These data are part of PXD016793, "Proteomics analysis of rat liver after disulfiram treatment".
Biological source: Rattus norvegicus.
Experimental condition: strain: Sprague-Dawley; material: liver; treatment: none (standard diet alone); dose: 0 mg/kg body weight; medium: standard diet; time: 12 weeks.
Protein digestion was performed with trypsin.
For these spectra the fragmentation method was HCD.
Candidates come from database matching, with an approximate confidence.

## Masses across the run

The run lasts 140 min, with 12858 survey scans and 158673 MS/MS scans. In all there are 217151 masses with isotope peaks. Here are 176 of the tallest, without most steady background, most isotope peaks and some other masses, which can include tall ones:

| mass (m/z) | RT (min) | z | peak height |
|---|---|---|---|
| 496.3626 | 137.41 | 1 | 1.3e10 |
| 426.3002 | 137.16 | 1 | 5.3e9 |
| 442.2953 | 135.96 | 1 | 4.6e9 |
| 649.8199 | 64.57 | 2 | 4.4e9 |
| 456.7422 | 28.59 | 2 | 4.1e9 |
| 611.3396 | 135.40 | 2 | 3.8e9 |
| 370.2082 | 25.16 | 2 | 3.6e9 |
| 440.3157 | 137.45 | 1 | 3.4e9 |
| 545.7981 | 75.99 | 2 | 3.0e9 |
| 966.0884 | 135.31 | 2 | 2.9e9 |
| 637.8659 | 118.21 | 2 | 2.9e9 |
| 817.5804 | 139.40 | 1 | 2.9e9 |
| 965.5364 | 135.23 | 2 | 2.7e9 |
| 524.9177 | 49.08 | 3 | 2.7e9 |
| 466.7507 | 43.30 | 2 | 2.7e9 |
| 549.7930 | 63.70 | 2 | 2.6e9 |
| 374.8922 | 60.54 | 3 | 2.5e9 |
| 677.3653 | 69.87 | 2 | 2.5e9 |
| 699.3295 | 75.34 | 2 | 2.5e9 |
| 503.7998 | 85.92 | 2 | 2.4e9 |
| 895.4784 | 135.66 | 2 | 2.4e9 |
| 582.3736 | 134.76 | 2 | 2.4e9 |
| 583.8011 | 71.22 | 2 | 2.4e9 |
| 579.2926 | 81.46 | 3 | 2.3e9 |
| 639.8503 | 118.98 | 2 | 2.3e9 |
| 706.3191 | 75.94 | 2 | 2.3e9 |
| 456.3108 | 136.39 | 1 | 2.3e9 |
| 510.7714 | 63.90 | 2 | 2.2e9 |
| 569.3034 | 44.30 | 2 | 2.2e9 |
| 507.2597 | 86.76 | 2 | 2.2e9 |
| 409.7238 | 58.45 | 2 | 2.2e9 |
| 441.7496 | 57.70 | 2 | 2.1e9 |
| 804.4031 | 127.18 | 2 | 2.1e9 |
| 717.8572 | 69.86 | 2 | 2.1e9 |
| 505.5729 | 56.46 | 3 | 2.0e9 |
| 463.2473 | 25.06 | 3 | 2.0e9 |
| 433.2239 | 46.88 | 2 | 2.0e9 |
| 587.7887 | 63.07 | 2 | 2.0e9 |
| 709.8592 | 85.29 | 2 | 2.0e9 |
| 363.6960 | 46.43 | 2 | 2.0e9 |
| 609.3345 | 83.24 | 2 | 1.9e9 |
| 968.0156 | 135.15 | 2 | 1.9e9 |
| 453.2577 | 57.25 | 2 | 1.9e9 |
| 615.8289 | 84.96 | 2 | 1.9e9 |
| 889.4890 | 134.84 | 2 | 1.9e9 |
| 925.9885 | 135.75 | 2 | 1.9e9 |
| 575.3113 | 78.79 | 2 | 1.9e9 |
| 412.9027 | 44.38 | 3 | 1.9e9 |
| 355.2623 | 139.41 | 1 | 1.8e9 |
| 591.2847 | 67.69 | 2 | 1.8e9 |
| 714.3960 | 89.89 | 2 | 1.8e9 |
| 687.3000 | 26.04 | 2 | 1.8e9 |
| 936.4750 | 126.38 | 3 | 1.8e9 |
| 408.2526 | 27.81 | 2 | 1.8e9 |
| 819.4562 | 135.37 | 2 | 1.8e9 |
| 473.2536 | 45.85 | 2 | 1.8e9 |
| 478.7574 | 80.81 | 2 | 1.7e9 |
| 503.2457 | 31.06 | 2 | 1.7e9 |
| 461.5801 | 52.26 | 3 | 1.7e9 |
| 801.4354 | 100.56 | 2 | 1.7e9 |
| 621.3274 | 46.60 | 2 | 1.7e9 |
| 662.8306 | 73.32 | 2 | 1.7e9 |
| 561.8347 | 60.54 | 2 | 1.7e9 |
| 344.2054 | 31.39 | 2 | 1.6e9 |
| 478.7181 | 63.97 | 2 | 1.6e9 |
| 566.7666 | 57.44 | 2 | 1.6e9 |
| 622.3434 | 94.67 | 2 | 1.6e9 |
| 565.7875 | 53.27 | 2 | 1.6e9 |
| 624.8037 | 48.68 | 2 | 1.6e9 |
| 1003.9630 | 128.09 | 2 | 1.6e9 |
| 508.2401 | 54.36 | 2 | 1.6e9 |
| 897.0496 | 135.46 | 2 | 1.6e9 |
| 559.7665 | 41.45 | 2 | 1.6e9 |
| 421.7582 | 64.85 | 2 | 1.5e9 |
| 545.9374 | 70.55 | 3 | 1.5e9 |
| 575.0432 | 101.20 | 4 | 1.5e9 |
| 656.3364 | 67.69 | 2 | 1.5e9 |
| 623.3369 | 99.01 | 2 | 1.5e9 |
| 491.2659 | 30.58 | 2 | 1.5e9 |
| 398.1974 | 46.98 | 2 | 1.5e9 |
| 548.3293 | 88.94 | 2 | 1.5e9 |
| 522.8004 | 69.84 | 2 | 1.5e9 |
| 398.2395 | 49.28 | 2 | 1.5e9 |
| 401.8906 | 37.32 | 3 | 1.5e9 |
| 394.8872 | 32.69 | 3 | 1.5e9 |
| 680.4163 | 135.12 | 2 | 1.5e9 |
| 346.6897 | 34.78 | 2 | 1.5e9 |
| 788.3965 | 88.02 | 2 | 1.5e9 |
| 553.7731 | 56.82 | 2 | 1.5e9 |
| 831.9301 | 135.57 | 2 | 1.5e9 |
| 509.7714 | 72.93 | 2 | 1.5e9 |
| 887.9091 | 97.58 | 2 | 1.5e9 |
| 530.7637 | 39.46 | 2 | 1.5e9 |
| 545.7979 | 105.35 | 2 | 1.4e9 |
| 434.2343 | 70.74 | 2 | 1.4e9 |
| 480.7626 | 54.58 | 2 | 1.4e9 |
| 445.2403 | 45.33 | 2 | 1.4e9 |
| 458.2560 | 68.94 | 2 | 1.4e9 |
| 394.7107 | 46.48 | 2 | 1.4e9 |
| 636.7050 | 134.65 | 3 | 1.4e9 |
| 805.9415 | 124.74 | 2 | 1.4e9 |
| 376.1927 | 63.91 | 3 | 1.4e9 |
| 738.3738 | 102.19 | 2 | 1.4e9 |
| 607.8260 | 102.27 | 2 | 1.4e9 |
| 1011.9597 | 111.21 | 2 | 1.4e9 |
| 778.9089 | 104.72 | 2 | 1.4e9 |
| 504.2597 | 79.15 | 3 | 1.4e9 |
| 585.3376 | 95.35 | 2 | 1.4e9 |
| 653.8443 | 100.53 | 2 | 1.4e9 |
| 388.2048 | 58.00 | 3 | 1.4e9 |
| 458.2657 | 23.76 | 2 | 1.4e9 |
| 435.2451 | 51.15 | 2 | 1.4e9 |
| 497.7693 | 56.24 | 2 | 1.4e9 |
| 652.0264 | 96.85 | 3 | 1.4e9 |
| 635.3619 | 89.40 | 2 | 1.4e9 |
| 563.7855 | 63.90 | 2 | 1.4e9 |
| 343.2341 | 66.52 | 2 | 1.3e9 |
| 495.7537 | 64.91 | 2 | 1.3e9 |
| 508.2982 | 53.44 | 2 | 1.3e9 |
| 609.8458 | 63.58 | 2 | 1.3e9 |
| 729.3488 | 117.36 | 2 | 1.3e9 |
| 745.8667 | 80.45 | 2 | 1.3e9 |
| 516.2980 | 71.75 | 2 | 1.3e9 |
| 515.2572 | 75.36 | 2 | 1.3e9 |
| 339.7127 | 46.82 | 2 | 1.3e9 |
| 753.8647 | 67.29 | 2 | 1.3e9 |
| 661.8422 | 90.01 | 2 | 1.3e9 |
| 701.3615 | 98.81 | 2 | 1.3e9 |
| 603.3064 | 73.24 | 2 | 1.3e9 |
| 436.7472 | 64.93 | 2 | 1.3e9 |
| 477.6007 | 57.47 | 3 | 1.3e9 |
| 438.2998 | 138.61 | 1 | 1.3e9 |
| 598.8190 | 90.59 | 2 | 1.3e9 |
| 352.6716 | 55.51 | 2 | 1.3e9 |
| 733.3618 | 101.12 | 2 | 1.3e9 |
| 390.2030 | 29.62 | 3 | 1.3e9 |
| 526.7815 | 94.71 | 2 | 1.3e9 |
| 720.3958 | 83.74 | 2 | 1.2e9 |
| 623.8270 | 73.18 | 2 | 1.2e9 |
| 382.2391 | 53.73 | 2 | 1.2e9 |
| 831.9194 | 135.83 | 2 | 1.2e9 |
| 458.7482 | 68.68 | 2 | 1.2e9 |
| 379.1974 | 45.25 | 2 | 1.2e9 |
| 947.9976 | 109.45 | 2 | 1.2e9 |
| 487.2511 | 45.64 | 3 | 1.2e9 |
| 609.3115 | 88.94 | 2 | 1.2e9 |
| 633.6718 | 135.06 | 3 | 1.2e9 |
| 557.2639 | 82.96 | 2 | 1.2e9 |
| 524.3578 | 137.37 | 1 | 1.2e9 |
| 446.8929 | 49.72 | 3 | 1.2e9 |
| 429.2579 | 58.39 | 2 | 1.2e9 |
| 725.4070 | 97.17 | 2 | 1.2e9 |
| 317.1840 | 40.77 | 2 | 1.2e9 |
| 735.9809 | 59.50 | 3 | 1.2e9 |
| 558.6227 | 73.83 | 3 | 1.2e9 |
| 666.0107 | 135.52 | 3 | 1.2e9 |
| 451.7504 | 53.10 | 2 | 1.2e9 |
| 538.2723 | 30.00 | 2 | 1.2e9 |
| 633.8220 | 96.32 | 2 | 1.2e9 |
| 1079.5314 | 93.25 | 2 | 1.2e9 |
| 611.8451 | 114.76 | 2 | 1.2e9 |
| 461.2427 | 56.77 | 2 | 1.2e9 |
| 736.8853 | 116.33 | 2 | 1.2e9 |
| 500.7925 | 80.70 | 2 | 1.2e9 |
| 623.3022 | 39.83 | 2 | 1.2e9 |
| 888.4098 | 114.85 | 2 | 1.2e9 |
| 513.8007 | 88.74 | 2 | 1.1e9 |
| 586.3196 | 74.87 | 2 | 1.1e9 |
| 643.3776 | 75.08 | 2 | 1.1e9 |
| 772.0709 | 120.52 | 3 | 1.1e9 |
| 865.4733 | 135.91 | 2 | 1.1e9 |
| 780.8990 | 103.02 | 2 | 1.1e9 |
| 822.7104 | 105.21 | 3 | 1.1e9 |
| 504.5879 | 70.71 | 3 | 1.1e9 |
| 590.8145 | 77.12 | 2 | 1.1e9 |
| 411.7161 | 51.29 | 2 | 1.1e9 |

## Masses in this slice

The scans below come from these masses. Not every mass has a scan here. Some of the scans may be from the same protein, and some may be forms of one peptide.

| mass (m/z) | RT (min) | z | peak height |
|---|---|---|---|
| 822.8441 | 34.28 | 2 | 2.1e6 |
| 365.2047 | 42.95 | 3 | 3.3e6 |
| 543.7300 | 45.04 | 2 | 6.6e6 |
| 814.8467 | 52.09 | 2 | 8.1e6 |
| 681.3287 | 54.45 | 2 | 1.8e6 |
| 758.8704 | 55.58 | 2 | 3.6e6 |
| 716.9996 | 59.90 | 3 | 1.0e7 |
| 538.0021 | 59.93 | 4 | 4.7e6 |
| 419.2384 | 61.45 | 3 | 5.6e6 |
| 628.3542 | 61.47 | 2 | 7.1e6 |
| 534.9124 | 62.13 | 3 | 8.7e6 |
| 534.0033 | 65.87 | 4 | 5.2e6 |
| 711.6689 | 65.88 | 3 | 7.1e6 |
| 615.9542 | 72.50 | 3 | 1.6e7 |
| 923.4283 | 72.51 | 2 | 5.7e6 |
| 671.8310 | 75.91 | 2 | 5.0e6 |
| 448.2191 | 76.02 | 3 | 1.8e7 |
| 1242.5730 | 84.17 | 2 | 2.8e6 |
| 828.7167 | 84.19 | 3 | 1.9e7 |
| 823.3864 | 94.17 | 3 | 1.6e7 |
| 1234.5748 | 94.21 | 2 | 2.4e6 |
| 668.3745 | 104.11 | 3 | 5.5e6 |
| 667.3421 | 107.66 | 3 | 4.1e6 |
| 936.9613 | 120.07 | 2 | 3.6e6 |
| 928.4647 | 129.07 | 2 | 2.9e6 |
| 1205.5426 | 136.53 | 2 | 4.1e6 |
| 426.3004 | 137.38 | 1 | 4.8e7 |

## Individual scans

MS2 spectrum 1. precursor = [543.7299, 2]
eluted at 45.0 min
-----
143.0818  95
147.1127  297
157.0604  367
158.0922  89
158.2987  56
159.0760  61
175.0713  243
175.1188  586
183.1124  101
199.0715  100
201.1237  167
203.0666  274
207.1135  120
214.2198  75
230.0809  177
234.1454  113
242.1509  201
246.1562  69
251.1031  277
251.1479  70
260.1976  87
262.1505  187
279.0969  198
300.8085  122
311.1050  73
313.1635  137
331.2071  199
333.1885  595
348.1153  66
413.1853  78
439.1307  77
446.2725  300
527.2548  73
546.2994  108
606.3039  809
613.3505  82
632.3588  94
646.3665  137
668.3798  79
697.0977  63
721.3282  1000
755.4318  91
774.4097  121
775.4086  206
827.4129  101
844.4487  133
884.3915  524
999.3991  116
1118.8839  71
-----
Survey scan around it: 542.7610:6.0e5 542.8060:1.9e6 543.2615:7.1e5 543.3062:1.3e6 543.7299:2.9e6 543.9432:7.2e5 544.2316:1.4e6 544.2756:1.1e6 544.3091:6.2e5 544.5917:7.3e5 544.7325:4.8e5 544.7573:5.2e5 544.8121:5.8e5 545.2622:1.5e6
Fragment annotation:
y1-17	158.09
AS internal	159.08
a2	175.07
y1	175.12
b2	203.07
DY-28 internal	251.10
y2	262.15
DY internal	279.10
y3	333.19
b3-18	348.12
YDC[+57.0215] internal	439.13
y4	446.27
y5	606.30
y6	721.33
y7	884.39
Peptide: SDYDC[+57.0215]IASR, 99%
Source protein: RNA helicase (Ddx3y, A0A8I6A7A4)

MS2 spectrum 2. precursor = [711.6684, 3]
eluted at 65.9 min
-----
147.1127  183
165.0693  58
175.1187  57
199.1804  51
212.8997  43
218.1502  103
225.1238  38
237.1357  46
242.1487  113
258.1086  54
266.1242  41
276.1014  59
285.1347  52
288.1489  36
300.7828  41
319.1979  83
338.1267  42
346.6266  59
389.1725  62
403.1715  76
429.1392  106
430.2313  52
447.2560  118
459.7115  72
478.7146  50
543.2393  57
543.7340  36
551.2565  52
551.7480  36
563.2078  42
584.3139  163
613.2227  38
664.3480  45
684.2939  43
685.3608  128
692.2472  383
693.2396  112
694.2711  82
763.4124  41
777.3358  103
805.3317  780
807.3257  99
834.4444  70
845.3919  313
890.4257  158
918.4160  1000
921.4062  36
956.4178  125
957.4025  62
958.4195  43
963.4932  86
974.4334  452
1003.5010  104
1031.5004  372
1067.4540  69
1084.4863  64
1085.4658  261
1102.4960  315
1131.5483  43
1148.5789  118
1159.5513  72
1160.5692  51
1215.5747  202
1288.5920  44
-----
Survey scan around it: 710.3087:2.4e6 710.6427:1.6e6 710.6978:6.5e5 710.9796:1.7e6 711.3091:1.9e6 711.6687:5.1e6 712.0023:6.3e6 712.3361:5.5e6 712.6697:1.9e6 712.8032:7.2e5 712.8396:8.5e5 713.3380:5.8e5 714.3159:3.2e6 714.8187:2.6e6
Fragment annotation:
y1	147.11
y2	218.15
LQ internal	242.15
QE internal	258.11
HQ internal	266.12
b2	288.15
y3	319.20
b5^2	346.63
b3	403.17
y4-17	430.23
y4	447.26
b7^2	459.71
y8-18^2	478.71
y9-17^2	543.24
y9^2	551.75
b4	563.21
y5	584.31
y6	685.36
b5	692.25
a6	777.34
b6	805.33
y7	845.39
a7	890.43
b7	918.42
y8-18	956.42
y8-17	957.40
b15^2	958.42
y8	974.43
a8	1003.50
b8	1031.50
y9-18	1084.49
y9-17	1085.47
y9	1102.50
b9	1159.55
y10	1215.57
b10	1288.59
Peptide: MRDC[+57.0215]ELLLQEC[+57.0215]THQTAK, 99%
Source protein: a variant or close relative of SEC14-like protein 2 (Sec14l2, Q99MS0)

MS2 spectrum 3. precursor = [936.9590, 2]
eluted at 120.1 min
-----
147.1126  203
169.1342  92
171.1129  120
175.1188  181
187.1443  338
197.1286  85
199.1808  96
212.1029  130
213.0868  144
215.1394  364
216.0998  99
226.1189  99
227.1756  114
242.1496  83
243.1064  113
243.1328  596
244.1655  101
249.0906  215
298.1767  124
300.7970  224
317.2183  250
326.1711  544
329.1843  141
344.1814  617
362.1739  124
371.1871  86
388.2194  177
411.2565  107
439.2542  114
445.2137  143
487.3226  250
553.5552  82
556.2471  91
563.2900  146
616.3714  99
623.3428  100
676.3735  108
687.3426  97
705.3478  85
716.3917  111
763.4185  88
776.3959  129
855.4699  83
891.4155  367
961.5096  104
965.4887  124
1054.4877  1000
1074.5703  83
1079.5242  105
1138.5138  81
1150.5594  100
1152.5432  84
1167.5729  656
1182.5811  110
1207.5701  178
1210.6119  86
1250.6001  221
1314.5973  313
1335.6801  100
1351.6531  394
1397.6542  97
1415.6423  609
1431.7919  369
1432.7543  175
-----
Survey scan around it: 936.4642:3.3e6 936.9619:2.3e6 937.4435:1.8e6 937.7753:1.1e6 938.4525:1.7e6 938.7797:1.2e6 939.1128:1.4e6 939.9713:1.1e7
Fragment annotation:
y1	147.11
GL internal	171.11
a2	215.14
b2	243.13
TM[+15.9949] internal	249.09
y3	317.22
b3-18	326.17
b3	344.18
ITM[+15.9949] internal	362.17
b4-18	439.25
y5	487.32
y6	616.37
b6-18	687.34
b6	705.35
y7	776.40
y8	891.42
y9	1054.49
y10	1167.57
y11-64	1250.60
y11	1314.60
y12-64	1351.65
y12-18	1397.65
y12	1415.64
Peptide: IETITM[+15.9949]IYDC[+57.0215]EGLGLK as its M+1 isotope, 99%
Source protein: SEC14-like protein 2 (Sec14l2, Q99MS0)

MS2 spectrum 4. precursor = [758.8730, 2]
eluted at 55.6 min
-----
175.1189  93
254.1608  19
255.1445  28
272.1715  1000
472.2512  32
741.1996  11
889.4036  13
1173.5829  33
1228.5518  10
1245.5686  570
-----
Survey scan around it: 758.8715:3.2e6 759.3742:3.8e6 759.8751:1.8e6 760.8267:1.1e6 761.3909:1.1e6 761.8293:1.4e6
Fragment annotation: no assignments
Peptide: no reliable match

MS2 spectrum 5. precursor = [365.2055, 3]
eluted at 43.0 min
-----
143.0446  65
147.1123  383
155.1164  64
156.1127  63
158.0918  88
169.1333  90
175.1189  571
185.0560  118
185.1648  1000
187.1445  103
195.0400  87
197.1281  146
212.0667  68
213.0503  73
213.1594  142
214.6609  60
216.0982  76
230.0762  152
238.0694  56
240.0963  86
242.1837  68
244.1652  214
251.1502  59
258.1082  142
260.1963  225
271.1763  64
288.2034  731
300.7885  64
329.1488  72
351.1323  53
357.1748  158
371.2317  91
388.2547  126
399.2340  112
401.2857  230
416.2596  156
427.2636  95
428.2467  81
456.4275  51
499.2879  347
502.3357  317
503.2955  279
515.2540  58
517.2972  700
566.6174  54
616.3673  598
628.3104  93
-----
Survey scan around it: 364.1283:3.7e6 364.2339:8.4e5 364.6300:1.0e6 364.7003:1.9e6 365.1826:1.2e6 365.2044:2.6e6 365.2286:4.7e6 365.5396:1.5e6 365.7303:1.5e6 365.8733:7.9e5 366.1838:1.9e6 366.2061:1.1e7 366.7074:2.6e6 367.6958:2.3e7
Fragment annotation: no assignments
Peptide: no reliable match

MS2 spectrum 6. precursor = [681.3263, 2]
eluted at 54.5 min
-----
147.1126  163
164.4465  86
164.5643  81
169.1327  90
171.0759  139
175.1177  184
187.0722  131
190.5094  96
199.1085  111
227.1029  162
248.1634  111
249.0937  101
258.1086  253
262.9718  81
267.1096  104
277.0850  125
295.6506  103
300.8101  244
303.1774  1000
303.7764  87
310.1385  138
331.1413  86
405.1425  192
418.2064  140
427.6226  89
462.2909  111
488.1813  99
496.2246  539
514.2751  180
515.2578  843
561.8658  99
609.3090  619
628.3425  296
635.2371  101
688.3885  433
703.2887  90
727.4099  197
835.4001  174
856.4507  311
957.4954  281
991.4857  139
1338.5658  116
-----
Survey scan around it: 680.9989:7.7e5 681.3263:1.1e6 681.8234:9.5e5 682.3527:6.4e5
Fragment annotation:
y1	175.12
GE internal	187.07
b3	258.11
EM[+15.9949] internal	277.09
y2	303.18
b4	405.14
y3	418.21
b5-18	488.18
y4	515.26
y5	628.34
b6	635.24
y6	727.41
y7	856.45
y8	957.50
Peptide: AGEM[+15.9949]TEVLPN[+0.9840]QR, 98%
Source protein: SEC14-like protein 2 (Sec14l2, Q99MS0)

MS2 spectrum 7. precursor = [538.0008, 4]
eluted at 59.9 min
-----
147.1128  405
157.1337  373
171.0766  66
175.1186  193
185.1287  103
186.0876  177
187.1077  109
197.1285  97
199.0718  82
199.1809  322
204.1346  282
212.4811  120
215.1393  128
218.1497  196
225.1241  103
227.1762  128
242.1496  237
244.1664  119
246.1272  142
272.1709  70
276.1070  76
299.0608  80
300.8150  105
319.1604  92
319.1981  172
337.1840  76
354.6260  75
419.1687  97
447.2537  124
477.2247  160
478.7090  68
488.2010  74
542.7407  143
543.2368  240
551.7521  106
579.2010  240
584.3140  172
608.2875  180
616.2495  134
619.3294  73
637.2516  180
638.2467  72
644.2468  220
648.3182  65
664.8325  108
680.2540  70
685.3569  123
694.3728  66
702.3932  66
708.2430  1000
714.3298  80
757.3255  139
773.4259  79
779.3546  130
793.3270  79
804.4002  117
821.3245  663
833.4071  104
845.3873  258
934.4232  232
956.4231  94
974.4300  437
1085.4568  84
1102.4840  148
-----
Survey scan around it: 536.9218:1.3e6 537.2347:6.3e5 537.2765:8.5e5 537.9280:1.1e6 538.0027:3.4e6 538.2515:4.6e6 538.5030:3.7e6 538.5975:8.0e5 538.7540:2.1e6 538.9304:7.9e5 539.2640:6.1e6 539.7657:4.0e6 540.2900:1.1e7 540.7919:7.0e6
Compared with scan 2, this peptide measures about 15.99 Da heavier. The peaks in common include scan 2's y3, y4, y5, y6, y7, y8, y9 and y9^2. Shifted by that mass, divided by the ion's charge: that scan's b3 to 419.17, b4 to 579.20, b5 to 708.24, b5^2 to 354.63, b6 to 821.32.
Fragment annotation:
y1	147.11
LL-28 internal	199.18
y2	218.15
LL internal	227.18
LQ internal	242.15
y3	319.20
b5^2	354.63
b3	419.17
y4	447.25
y8-18^2	478.71
y9-18^2	542.74
y9-17^2	543.24
y9^2	551.75
b4	579.20
y5	584.31
y10^2	608.29
b5-64	644.25
y11^2	664.83
y6	685.36
b5	708.24
b6-64	757.33
a6	793.33
b6	821.32
y7	845.39
b7	934.42
y8-18	956.42
y8	974.43
y9-17	1085.46
y9	1102.48
Peptide: M[+15.9949]RDC[+57.0215]ELLLQEC[+57.0215]THQTAK, 99%
Source protein: a variant or close relative of SEC14-like protein 2 (Sec14l2, Q99MS0)

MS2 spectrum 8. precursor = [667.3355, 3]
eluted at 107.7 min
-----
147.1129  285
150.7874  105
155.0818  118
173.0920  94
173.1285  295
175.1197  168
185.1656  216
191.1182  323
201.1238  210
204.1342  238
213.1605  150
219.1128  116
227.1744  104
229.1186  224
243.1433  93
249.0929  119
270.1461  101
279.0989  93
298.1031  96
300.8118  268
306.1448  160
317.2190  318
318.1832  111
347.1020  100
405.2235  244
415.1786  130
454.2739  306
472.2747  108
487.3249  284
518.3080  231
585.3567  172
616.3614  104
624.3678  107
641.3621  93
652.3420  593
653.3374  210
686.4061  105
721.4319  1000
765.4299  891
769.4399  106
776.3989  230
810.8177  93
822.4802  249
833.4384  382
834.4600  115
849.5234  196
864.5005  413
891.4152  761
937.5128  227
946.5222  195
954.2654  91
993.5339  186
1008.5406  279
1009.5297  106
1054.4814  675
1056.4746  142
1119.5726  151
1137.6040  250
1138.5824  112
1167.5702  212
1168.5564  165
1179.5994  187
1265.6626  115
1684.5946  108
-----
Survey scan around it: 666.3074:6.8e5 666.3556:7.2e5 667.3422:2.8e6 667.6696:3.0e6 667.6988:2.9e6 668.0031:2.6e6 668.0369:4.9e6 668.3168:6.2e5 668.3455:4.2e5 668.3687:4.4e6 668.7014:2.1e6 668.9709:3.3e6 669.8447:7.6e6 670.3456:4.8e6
Fragment annotation:
y1	147.11
y3	317.22
C[+57.0215]EG internal	347.10
b4	472.27
y5	487.32
b5	585.36
y6	616.36
b6	686.41
b7-64	769.44
y7	776.40
b7	833.44
y8	891.42
b8	946.52
y9	1054.48
y10	1167.57
Peptide: KIETITM[+15.9949]IYDC[+57.0215]EGLGLK, 90%
Source protein: SEC14-like protein 2 (Sec14l2, Q99MS0)

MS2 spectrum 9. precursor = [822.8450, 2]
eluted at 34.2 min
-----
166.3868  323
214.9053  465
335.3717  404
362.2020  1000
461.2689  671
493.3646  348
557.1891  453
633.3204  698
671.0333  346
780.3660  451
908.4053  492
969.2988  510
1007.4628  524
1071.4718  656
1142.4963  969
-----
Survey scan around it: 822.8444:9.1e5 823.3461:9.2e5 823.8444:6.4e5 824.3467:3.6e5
Fragment annotation:
y3	362.20
y4	461.27
b6-17	557.19
y6	633.32
y7	780.37
y8	908.41
y9	1071.47
y10	1142.50
Peptide: SGDNEAYQM[+15.9949]GDVSQK, 99%
Source protein: Single-stranded DNA-binding protein, mitochondrial (Ssbp1, P28042)

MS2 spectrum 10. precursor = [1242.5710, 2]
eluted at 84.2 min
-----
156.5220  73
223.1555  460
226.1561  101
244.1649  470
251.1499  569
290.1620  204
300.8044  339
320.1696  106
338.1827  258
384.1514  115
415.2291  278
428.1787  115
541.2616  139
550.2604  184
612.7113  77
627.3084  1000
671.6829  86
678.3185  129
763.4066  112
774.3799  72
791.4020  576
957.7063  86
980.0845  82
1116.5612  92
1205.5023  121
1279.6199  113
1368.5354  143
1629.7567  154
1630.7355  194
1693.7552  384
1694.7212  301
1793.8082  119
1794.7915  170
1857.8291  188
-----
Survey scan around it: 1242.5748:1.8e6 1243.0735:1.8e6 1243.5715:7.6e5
Fragment annotation:
a2	223.16
y2-18	226.16
y2	244.16
b2	251.15
b3-18	320.17
b3	338.18
PDGN internal	384.15
y4	415.23
SPDQ internal	428.18
b5	550.26
y6	627.31
b6	678.32
a7	763.41
b7-17	774.38
b7	791.40
b10	1116.56
y12	1205.50
b11	1279.62
b17	1857.83
Peptide: HISPDQLPVEYGGTM[+15.9949]TDPDGNPK, 90%
Source protein: SEC14-like protein 2 (Sec14l2, Q99MS0)

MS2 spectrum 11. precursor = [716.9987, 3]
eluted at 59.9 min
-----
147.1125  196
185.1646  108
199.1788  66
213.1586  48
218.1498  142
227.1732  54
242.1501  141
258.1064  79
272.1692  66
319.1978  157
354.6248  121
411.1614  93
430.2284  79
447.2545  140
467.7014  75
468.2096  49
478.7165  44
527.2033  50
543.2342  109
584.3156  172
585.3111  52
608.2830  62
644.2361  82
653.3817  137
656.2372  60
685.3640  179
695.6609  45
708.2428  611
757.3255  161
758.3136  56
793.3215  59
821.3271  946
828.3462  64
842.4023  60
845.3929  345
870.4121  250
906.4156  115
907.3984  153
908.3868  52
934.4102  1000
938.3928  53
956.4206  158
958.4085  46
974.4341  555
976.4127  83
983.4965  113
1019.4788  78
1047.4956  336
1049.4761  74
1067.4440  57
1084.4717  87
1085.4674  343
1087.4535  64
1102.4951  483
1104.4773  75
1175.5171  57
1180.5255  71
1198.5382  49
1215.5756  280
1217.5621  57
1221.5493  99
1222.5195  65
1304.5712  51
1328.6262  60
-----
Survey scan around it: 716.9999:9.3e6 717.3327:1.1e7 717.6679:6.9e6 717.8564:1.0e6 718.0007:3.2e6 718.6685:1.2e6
Same neutral mass as scan 7, at another charge and at about the same time. Recurring here: scan 7's y2, y3, y4, y5, y6, y7, y8 and y9.
Fragment annotation:
y1	147.11
LL-28 internal	199.18
y2	218.15
LL internal	227.17
LQ internal	242.15
QE internal	258.11
y3	319.20
b5^2	354.62
y4-17	430.23
y4	447.25
y8-18^2	478.72
C[+57.0215]THQ internal	527.20
y9-17^2	543.23
y5	584.32
y6	685.36
p-64^3	695.66
b5	708.24
b6-64	757.33
b6	821.33
y7	845.39
b7-64	870.41
a7	906.42
b7	934.41
y8-18	956.42
y8	974.43
b8-64	983.50
b8	1047.50
y9-17	1085.47
y9	1102.50
y10	1215.58
Peptide: M[+15.9949]RDC[+57.0215]ELLLQEC[+57.0215]THQTAK, 99%
Source protein: a variant or close relative of SEC14-like protein 2 (Sec14l2, Q99MS0)

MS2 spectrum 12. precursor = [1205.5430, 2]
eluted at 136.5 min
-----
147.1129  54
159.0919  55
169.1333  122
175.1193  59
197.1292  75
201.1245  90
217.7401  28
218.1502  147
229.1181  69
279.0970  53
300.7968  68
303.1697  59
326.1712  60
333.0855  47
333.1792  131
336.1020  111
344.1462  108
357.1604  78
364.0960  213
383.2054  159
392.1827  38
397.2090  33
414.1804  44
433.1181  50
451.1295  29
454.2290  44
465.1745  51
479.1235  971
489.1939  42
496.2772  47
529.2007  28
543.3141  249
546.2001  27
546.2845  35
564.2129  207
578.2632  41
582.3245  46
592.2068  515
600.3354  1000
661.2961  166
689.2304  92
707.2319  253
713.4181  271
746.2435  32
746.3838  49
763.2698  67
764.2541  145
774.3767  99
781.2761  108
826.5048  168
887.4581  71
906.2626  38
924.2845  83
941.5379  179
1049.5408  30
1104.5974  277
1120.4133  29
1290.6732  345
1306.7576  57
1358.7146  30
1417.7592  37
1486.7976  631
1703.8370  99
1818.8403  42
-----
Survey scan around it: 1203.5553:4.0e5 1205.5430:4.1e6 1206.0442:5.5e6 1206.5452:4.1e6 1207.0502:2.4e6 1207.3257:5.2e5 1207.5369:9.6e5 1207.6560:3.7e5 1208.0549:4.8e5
Fragment annotation:
y1	147.11
imm W	159.09
PV-28 internal	169.13
PV internal	197.13
y2-17	201.12
y2	218.15
DL internal	229.12
YD internal	279.10
PLD internal	326.17
DGC[+57.0215] internal	333.09
y3	333.18
a3	336.10
DLD internal	344.15
C[+57.0215]PV internal	357.16
b3	364.10
PVW internal	383.21
YDL internal	392.18
PLDA internal	397.21
GC[+57.0215]PV internal	414.18
a4	451.13
WYD internal	465.17
b4	479.12
y5	543.31
a5	564.21
WYDI internal	578.26
y6-18	582.32
b5	592.21
y6	600.34
PVWYD internal	661.30
b6-18	689.23
b6	707.23
y7	713.42
b7-18	746.24
b7	764.25
y8	826.50
b8	924.28
y9	941.54
y10	1104.60
b10	1120.41
y11	1290.67
y13	1486.80
y15	1703.84
Peptide: C[+39.9949]GYDLDGC[+57.0215]PVWYDIIGPLDAK, 70%
Source protein: SEC14-like protein 2 (Sec14l2, Q99MS0), if the peptide is right

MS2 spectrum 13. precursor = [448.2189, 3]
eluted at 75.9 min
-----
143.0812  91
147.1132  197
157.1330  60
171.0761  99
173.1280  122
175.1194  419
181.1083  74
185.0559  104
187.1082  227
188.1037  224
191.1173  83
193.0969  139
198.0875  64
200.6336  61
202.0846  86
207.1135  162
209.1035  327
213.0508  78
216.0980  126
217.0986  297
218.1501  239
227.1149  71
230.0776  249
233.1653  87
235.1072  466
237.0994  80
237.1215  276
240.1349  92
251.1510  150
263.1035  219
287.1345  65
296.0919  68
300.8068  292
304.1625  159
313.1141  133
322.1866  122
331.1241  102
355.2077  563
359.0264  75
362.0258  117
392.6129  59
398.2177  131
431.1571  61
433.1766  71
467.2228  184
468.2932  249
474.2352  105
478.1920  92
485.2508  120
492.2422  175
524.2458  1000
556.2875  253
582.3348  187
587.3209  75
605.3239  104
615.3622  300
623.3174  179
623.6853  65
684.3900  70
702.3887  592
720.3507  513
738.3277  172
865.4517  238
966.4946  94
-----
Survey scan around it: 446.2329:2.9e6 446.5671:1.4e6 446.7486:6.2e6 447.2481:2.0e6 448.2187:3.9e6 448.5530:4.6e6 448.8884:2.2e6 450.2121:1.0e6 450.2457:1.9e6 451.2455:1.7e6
Fragment annotation:
y1	147.11
y2	218.15
a2	235.11
b2	263.10
DNT-18 internal	313.11
IHA internal	322.19
DNT internal	331.12
y3	355.21
FIH internal	398.22
y4	468.29
b4	478.19
SFIH internal	485.25
y5	615.36
y6-18	684.39
y6	702.39
y7	865.45
y8	966.49
Peptide: FDNTYSFIHAK, 99%
Source protein: SEC14-like protein 2 (Sec14l2, Q99MS0)

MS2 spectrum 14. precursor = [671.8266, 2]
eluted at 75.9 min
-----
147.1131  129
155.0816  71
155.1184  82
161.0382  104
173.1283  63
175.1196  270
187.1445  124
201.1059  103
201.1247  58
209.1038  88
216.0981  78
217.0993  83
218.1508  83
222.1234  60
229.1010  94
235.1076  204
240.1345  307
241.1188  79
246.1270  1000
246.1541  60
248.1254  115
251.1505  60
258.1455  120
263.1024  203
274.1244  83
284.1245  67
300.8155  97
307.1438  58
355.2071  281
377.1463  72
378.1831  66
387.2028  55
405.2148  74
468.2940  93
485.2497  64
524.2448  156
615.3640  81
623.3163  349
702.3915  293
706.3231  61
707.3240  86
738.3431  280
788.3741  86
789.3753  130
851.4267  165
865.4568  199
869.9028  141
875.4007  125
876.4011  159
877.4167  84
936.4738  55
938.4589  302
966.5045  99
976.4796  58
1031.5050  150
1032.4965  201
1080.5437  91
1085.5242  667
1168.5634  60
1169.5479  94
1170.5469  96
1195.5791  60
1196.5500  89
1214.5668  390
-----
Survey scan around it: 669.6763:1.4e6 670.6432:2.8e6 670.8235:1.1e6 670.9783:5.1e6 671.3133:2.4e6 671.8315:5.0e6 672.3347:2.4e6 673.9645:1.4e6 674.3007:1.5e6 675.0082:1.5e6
The same neutral mass as scan 13, at another charge and at about the same time. Recurring here: that scan's y1, y2, y3, y4, y5, y6, y7 and y8.
Fragment annotation:
y1	147.11
y2-17	201.12
y2	218.15
a2	235.11
b2	263.10
y3	355.21
b3	377.15
y4	468.29
SFIH internal	485.25
y5	615.36
y6	702.39
y7	865.46
y8	966.50
y9	1080.54
y10	1195.58
b10	1196.55
Peptide: FDNTYSFIHAK, 99%
Source protein: SEC14-like protein 2 (Sec14l2, Q99MS0)

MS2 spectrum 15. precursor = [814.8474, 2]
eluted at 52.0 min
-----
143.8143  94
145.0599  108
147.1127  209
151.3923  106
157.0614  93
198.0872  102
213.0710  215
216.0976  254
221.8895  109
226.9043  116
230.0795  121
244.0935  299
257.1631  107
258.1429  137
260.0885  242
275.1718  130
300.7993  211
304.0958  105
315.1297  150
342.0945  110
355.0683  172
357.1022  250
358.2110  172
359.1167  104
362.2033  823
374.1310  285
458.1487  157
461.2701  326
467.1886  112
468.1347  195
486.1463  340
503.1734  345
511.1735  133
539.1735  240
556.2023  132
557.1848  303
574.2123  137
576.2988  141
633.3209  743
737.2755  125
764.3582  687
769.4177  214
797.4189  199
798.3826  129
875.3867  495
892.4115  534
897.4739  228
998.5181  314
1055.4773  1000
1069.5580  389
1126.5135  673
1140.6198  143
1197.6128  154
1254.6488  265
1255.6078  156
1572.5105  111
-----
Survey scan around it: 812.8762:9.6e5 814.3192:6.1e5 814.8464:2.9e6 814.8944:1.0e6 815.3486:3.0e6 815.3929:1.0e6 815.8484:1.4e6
Relative to scan 9, the neutral mass is about 16.00 Da lighter. The peaks in common include that scan's y3, y4 and y6. Shifted by that mass: scan 9's y7 to 764.36, y8 to 892.41, y9 to 1055.48, y10 to 1126.51.
Fragment annotation:
b2	145.06
y1	147.11
SQ-18 internal	198.09
SQ internal	216.10
DN internal	230.08
NE internal	244.09
y2-18	257.16
y2-17	258.14
b3	260.09
y2	275.17
MGD internal	304.10
NEA internal	315.13
b4-17	357.10
DNE internal	359.12
y3	362.20
b4	374.13
y4	461.27
b5-17	486.15
b5	503.17
b6-18	556.20
b6-17	557.18
b6	574.21
y5	576.30
y6	633.32
b7	737.28
y7	764.36
y8-17	875.39
y8	892.41
y9	1055.48
y10	1126.51
Peptide: SGDNEAYQMGDVSQK, 99%
Source protein: Single-stranded DNA-binding protein, mitochondrial (Ssbp1, P28042)

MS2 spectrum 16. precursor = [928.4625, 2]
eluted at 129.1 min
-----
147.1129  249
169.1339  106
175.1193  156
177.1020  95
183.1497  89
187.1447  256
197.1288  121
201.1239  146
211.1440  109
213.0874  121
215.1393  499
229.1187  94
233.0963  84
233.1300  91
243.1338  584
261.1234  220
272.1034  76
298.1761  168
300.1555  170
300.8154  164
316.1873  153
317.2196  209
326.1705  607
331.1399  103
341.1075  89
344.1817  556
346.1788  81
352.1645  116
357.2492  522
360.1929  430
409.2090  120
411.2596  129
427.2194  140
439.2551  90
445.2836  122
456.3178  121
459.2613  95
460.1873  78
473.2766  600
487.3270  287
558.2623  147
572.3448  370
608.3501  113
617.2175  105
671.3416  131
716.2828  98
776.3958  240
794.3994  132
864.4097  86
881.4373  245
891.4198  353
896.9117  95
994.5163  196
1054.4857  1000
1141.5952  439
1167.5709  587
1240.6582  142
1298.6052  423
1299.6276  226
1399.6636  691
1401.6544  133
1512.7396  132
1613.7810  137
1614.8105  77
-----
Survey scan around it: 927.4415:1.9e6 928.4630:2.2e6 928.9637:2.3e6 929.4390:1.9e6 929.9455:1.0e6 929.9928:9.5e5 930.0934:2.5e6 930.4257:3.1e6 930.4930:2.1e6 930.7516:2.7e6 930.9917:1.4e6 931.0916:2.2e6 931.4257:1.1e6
Against scan 8, this peptide measures about 144.07 Da lighter. Shared peaks include that scan's y1, y3, y5, y7, y8, y9 and y10.
Fragment annotation:
y1	147.11
a2	215.14
TM internal	233.10
b2	243.13
EGL internal	300.16
a3	316.19
y3	317.22
b3-18	326.17
b3	344.18
ITM internal	346.18
b4-18	439.26
ITMI internal	459.26
C[+57.0215]EGL internal	460.19
y5	487.33
b6-18	671.34
y7	776.40
y8	891.42
y9	1054.49
y10	1167.57
y11	1298.61
y12	1399.66
y13	1512.74
y14	1613.78
Peptide: IETITMIYDC[+57.0215]EGLGLK, 99%
Source protein: SEC14-like protein 2 (Sec14l2, Q99MS0)

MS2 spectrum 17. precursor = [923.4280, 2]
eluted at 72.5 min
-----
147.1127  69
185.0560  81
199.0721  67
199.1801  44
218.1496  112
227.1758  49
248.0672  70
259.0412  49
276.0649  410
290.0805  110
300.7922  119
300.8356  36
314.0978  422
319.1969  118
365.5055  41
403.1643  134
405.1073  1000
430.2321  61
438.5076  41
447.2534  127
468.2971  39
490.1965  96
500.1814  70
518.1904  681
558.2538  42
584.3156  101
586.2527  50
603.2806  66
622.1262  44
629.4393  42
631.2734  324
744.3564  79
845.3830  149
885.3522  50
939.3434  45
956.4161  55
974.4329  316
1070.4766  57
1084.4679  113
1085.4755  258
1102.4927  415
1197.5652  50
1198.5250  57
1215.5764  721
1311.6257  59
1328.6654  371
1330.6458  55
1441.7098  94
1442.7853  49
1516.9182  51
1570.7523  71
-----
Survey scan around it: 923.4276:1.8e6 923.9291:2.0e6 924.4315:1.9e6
Against scan 2, this peptide measures about 287.14 Da lighter. Shared peaks include scan 2's y1, y2, y3, y4, y5, y8, y9 and y10. Shifted by that mass: that scan's b4 to 276.06 (b2 here), b5 to 405.11 (b3 here), b6 to 518.19 (b4 here), b7 to 631.27 (b5 here), b8 to 744.36 (b6 here).
Fragment annotation:
y1	147.11
LL-28 internal	199.18
y2	218.15
LL internal	227.18
a2	248.07
b2	276.06
C[+57.0215]E internal	290.08
y3	319.20
C[+57.0215]EL internal	403.16
b3	405.11
y4-17	430.23
y4	447.25
a4	490.20
b4-18	500.18
b4	518.19
y5	584.32
a5	603.28
b5	631.27
b6	744.36
y8-18	956.42
y8	974.43
y9-17	1085.48
y9	1102.49
y10-18	1197.57
y10	1215.58
y11-17	1311.63
y11	1328.67
Peptide: DC[+57.0215]ELLLQEC[+57.0215]THQTAK, 99%
Source protein: a variant or close relative of SEC14-like protein 2 (Sec14l2, Q99MS0)

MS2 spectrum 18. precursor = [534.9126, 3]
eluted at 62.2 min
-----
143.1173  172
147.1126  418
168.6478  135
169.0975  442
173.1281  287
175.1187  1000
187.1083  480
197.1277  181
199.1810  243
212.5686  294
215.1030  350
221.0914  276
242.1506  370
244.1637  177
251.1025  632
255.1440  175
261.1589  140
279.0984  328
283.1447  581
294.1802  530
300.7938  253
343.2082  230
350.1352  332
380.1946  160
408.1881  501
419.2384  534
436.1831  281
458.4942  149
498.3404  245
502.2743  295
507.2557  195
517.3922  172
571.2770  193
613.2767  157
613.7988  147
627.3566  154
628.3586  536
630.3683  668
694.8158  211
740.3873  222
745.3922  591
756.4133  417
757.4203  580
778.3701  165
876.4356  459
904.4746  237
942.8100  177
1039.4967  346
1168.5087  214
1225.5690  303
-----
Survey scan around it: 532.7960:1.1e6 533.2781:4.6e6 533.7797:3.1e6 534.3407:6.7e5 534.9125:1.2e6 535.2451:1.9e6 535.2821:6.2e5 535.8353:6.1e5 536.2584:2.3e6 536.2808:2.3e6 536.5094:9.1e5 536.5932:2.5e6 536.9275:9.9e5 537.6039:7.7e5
Fragment annotation:
y1	175.12
a2	187.11
b2	215.10
YGE internal	350.14
y4	502.27
y10^2	613.28
y5	630.37
y11^2	694.82
y6	745.39
y7	876.44
y8	1039.50
y10	1225.57
Peptide: VDYGEYMDKNNVR, 99%
Source protein: Single-stranded DNA-binding protein, mitochondrial (Ssbp1, P28042)

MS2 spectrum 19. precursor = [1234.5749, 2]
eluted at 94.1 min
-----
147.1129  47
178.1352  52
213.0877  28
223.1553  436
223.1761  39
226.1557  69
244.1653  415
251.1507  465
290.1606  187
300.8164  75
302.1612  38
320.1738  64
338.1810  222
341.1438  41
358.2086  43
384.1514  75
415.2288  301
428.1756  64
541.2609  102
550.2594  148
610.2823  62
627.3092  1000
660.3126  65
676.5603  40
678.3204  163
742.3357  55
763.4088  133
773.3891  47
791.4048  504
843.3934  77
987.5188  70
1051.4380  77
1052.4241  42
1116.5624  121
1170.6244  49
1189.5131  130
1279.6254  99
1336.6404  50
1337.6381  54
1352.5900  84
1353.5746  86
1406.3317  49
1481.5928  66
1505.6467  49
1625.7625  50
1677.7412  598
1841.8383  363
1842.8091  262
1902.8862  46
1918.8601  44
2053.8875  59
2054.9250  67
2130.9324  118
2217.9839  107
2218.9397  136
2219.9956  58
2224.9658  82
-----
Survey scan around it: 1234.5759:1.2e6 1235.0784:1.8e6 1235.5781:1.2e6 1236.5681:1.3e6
Against scan 10, the neutral mass is about 15.99 Da lighter. Recurring here: scan 10's b5, b6, b7, b10, b11, y2, y4 and y6. Moved by the same mass: that scan's b17 to 1841.84, y12 to 1189.51.
Fragment annotation:
y1	147.11
PD internal	213.09
a2	223.16
y2-18	226.16
y2	244.17
b2	251.15
b3-18	320.17
b3	338.18
PDQ internal	341.14
y3	358.21
PDGN internal	384.15
y4	415.23
SPDQ internal	428.18
b5	550.26
y6-17	610.28
y6	627.31
b6-18	660.31
b6	678.32
y7	742.34
a7	763.41
b7-18	773.39
b7	791.40
y8	843.39
b9	987.52
b10	1116.56
y12	1189.51
b11	1279.63
b12	1336.64
b12+i	1337.64
y13	1352.59
y14	1481.59
b15	1625.76
y16	1677.74
b17	1841.84
y18	1918.86
b19	2053.89
y20	2130.93
y21	2217.98
b21	2224.97
Peptide: HISPDQLPVEYGGTMTDPDGNPK, 99%
Source protein: SEC14-like protein 2 (Sec14l2, Q99MS0)

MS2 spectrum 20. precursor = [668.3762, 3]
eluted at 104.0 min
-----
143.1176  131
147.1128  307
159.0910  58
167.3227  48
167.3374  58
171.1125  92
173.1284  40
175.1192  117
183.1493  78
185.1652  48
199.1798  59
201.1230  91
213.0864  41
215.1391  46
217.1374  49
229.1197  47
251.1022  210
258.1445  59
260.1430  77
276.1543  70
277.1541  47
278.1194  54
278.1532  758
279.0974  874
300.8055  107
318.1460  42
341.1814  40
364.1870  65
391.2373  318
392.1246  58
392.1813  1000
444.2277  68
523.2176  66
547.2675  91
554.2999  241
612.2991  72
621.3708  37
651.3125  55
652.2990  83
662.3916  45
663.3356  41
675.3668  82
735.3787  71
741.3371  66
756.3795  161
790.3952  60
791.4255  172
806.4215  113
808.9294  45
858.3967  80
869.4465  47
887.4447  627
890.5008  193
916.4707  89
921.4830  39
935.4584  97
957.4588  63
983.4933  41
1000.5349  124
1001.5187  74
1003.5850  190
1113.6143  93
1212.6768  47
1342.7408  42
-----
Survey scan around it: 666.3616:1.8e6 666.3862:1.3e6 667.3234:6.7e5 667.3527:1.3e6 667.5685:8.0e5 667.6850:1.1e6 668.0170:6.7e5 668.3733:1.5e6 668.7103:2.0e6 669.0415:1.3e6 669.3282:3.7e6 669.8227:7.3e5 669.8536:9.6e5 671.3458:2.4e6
Fragment annotation:
y1	147.11
y2-18	258.14
y2	276.15
PDK internal	341.18
y8^2	444.23
y5	547.27
PDKAAE internal	612.30
b6	662.39
y6	675.37
y7	790.40
b7	791.43
y8-18	869.45
y8	887.44
b8	890.50
y9-17	983.49
y9	1000.53
b9	1003.59
y10	1113.61
y11	1212.68
Peptide: KVSFTVEVLLPDKAAEEK, 99%
Source protein: SEC14-like protein 2 (Sec14l2, Q99MS0)
Looks chimeric with: VQREETDVLEASLC[+57.0215]SLR/3 at m/z 669.01, with y1 175.12, y6 735.38, y7 806.42, b7 858.40, y8 935.46, b8 957.46

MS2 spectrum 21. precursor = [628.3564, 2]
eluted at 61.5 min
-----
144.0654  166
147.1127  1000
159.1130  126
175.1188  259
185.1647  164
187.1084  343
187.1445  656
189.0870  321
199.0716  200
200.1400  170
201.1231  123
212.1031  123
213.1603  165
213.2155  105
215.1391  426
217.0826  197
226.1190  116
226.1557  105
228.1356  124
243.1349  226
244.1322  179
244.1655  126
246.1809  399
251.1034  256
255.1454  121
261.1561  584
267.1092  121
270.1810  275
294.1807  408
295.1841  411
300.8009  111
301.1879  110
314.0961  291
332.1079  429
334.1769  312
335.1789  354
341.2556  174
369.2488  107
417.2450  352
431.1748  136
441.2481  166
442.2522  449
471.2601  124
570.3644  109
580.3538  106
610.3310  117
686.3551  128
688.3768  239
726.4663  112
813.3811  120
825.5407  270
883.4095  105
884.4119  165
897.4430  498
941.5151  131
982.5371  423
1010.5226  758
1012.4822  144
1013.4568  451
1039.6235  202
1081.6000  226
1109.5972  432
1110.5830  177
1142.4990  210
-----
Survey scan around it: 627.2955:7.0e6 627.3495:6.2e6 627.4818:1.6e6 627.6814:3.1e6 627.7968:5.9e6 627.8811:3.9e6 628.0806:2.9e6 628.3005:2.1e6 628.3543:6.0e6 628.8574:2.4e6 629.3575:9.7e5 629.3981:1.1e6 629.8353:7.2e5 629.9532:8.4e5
Fragment annotation:
y1	147.11
a2	189.09
b2-18	199.07
b2	217.08
y2	246.18
b3-18	314.10
b3	332.11
y3-18	341.26
b4	431.17
y5	570.36
b6	686.36
y6	726.47
y7	825.54
b8	897.44
a9	982.54
b9	1010.52
y9	1039.62
a10	1081.60
b10	1109.60
Peptide: DTDVVRPNIVK, 99%
Source protein: Small ribosomal subunit protein bS6m (Mrps6, F1M6D0)

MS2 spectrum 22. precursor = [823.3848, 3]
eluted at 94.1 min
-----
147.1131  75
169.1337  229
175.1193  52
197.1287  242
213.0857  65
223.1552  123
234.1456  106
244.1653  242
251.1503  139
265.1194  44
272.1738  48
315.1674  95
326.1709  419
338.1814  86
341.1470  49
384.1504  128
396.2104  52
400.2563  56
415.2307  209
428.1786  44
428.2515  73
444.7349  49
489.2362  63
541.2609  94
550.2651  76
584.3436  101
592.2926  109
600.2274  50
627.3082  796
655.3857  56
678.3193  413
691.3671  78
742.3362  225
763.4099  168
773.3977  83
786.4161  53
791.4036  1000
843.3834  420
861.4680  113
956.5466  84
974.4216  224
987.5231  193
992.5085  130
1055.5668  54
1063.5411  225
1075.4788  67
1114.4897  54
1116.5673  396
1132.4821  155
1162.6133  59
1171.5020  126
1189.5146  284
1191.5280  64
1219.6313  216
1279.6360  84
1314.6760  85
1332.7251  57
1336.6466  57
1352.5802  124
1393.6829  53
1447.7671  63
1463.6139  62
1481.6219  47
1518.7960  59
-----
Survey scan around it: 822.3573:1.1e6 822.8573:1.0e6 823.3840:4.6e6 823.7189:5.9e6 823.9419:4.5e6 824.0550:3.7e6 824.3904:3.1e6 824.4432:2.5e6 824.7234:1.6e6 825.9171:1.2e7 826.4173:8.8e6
The same neutral mass as scan 19, at another charge and at about the same time. Recurring here: scan 19's y2, y4, y6, y7, y8, y12, y13 and y14.
Fragment annotation:
y1	147.11
PV-28 internal	169.13
PV internal	197.13
PD internal	213.09
a2	223.16
y2	244.17
b2	251.15
PVE internal	326.17
b3	338.18
PDQ internal	341.15
PDGN internal	384.15
b7^2	396.21
y4	415.23
SPDQ internal	428.18
b8^2	444.73
PVEY internal	489.24
b5	550.27
y6	627.31
b6	678.32
y7	742.34
a7	763.41
b7-18	773.40
b7	791.40
y8	843.38
y9	974.42
b9	987.52
y10	1075.48
y11-18	1114.49
b10	1116.57
y11	1132.48
y12-18	1171.50
y12	1189.51
b11	1279.64
b12	1336.65
y13	1352.58
b13	1393.68
y14-18	1463.61
y14	1481.62
Peptide: HISPDQLPVEYGGTMTDPDGNPK, 99%
Source protein: SEC14-like protein 2 (Sec14l2, Q99MS0)
Looks chimeric with: KADIGVAMGIVGSDVSK/2 at m/z 823.94, with y2 234.15, b3 315.17, b4 428.25, b6 584.34, y6 592.29, b8 786.42, y9 861.47, y10 992.51, y11 1063.54, y12 1162.61, y13 1219.63, b14 1314.68, y14 1332.73

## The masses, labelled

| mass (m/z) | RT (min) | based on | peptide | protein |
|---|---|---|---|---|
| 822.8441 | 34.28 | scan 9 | SGDNEAYQM[+15.9949]GDVSQK | Ssbp1 |
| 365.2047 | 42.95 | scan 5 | unknown | - |
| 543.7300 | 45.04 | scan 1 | SDYDC[+57.0215]IASR | Ddx3y |
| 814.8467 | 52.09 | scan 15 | SGDNEAYQMGDVSQK | Ssbp1 |
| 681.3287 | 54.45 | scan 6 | AGEM[+15.9949]TEVLPN[+0.9840]QR | Sec14l2 |
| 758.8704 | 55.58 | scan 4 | unknown | - |
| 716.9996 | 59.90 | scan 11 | M[+15.9949]RDC[+57.0215]ELLLQEC[+57.0215]THQTAK | a variant or close relative of Sec14l2 |
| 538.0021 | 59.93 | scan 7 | M[+15.9949]RDC[+57.0215]ELLLQEC[+57.0215]THQTAK | a variant or close relative of Sec14l2 |
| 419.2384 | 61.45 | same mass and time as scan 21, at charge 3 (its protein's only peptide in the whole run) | DTDVVRPNIVK | Mrps6 (rests on one peptide) |
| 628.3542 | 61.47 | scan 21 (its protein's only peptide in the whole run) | DTDVVRPNIVK | Mrps6 (rests on one peptide) |
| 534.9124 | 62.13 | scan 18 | VDYGEYMDKNNVR | Ssbp1 |
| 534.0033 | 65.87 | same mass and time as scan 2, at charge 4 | MRDC[+57.0215]ELLLQEC[+57.0215]THQTAK | a variant or close relative of Sec14l2 |
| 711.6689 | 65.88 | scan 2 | MRDC[+57.0215]ELLLQEC[+57.0215]THQTAK | a variant or close relative of Sec14l2 |
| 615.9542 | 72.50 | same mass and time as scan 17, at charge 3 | DC[+57.0215]ELLLQEC[+57.0215]THQTAK | a variant or close relative of Sec14l2 |
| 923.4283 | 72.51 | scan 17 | DC[+57.0215]ELLLQEC[+57.0215]THQTAK | a variant or close relative of Sec14l2 |
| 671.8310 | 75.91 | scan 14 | FDNTYSFIHAK | Sec14l2 |
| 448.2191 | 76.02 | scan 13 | FDNTYSFIHAK | Sec14l2 |
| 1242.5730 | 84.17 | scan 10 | HISPDQLPVEYGGTM[+15.9949]TDPDGNPK | Sec14l2 |
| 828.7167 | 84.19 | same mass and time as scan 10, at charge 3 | HISPDQLPVEYGGTM[+15.9949]TDPDGNPK | Sec14l2 |
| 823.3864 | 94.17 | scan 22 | HISPDQLPVEYGGTMTDPDGNPK | Sec14l2 |
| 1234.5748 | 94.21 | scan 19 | HISPDQLPVEYGGTMTDPDGNPK | Sec14l2 |
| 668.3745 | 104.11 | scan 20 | KVSFTVEVLLPDKAAEEK | Sec14l2 |
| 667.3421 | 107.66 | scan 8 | KIETITM[+15.9949]IYDC[+57.0215]EGLGLK | Sec14l2 |
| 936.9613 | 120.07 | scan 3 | IETITM[+15.9949]IYDC[+57.0215]EGLGLK as its M+1 isotope | Sec14l2 |
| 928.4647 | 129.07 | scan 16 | IETITMIYDC[+57.0215]EGLGLK | Sec14l2 |
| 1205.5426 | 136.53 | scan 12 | C[+39.9949]GYDLDGC[+57.0215]PVWYDIIGPLDAK (uncertain) | Sec14l2, if the peptide is right |
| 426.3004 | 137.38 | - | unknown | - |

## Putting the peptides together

- Scans 2, 3, 6, 7, 8, 10, 11, 13, 14, 16, 17, 19, 20 and 22: 8 peptides of SEC14-like protein 2 (Sec14l2, Q99MS0) or of its close relatives. Scan 12 may belong here too.
- Scans 9, 15 and 18: 2 peptides of Single-stranded DNA-binding protein, mitochondrial (Ssbp1, P28042). These scans cover residues 67-81 and 114-126 of its 151 residues.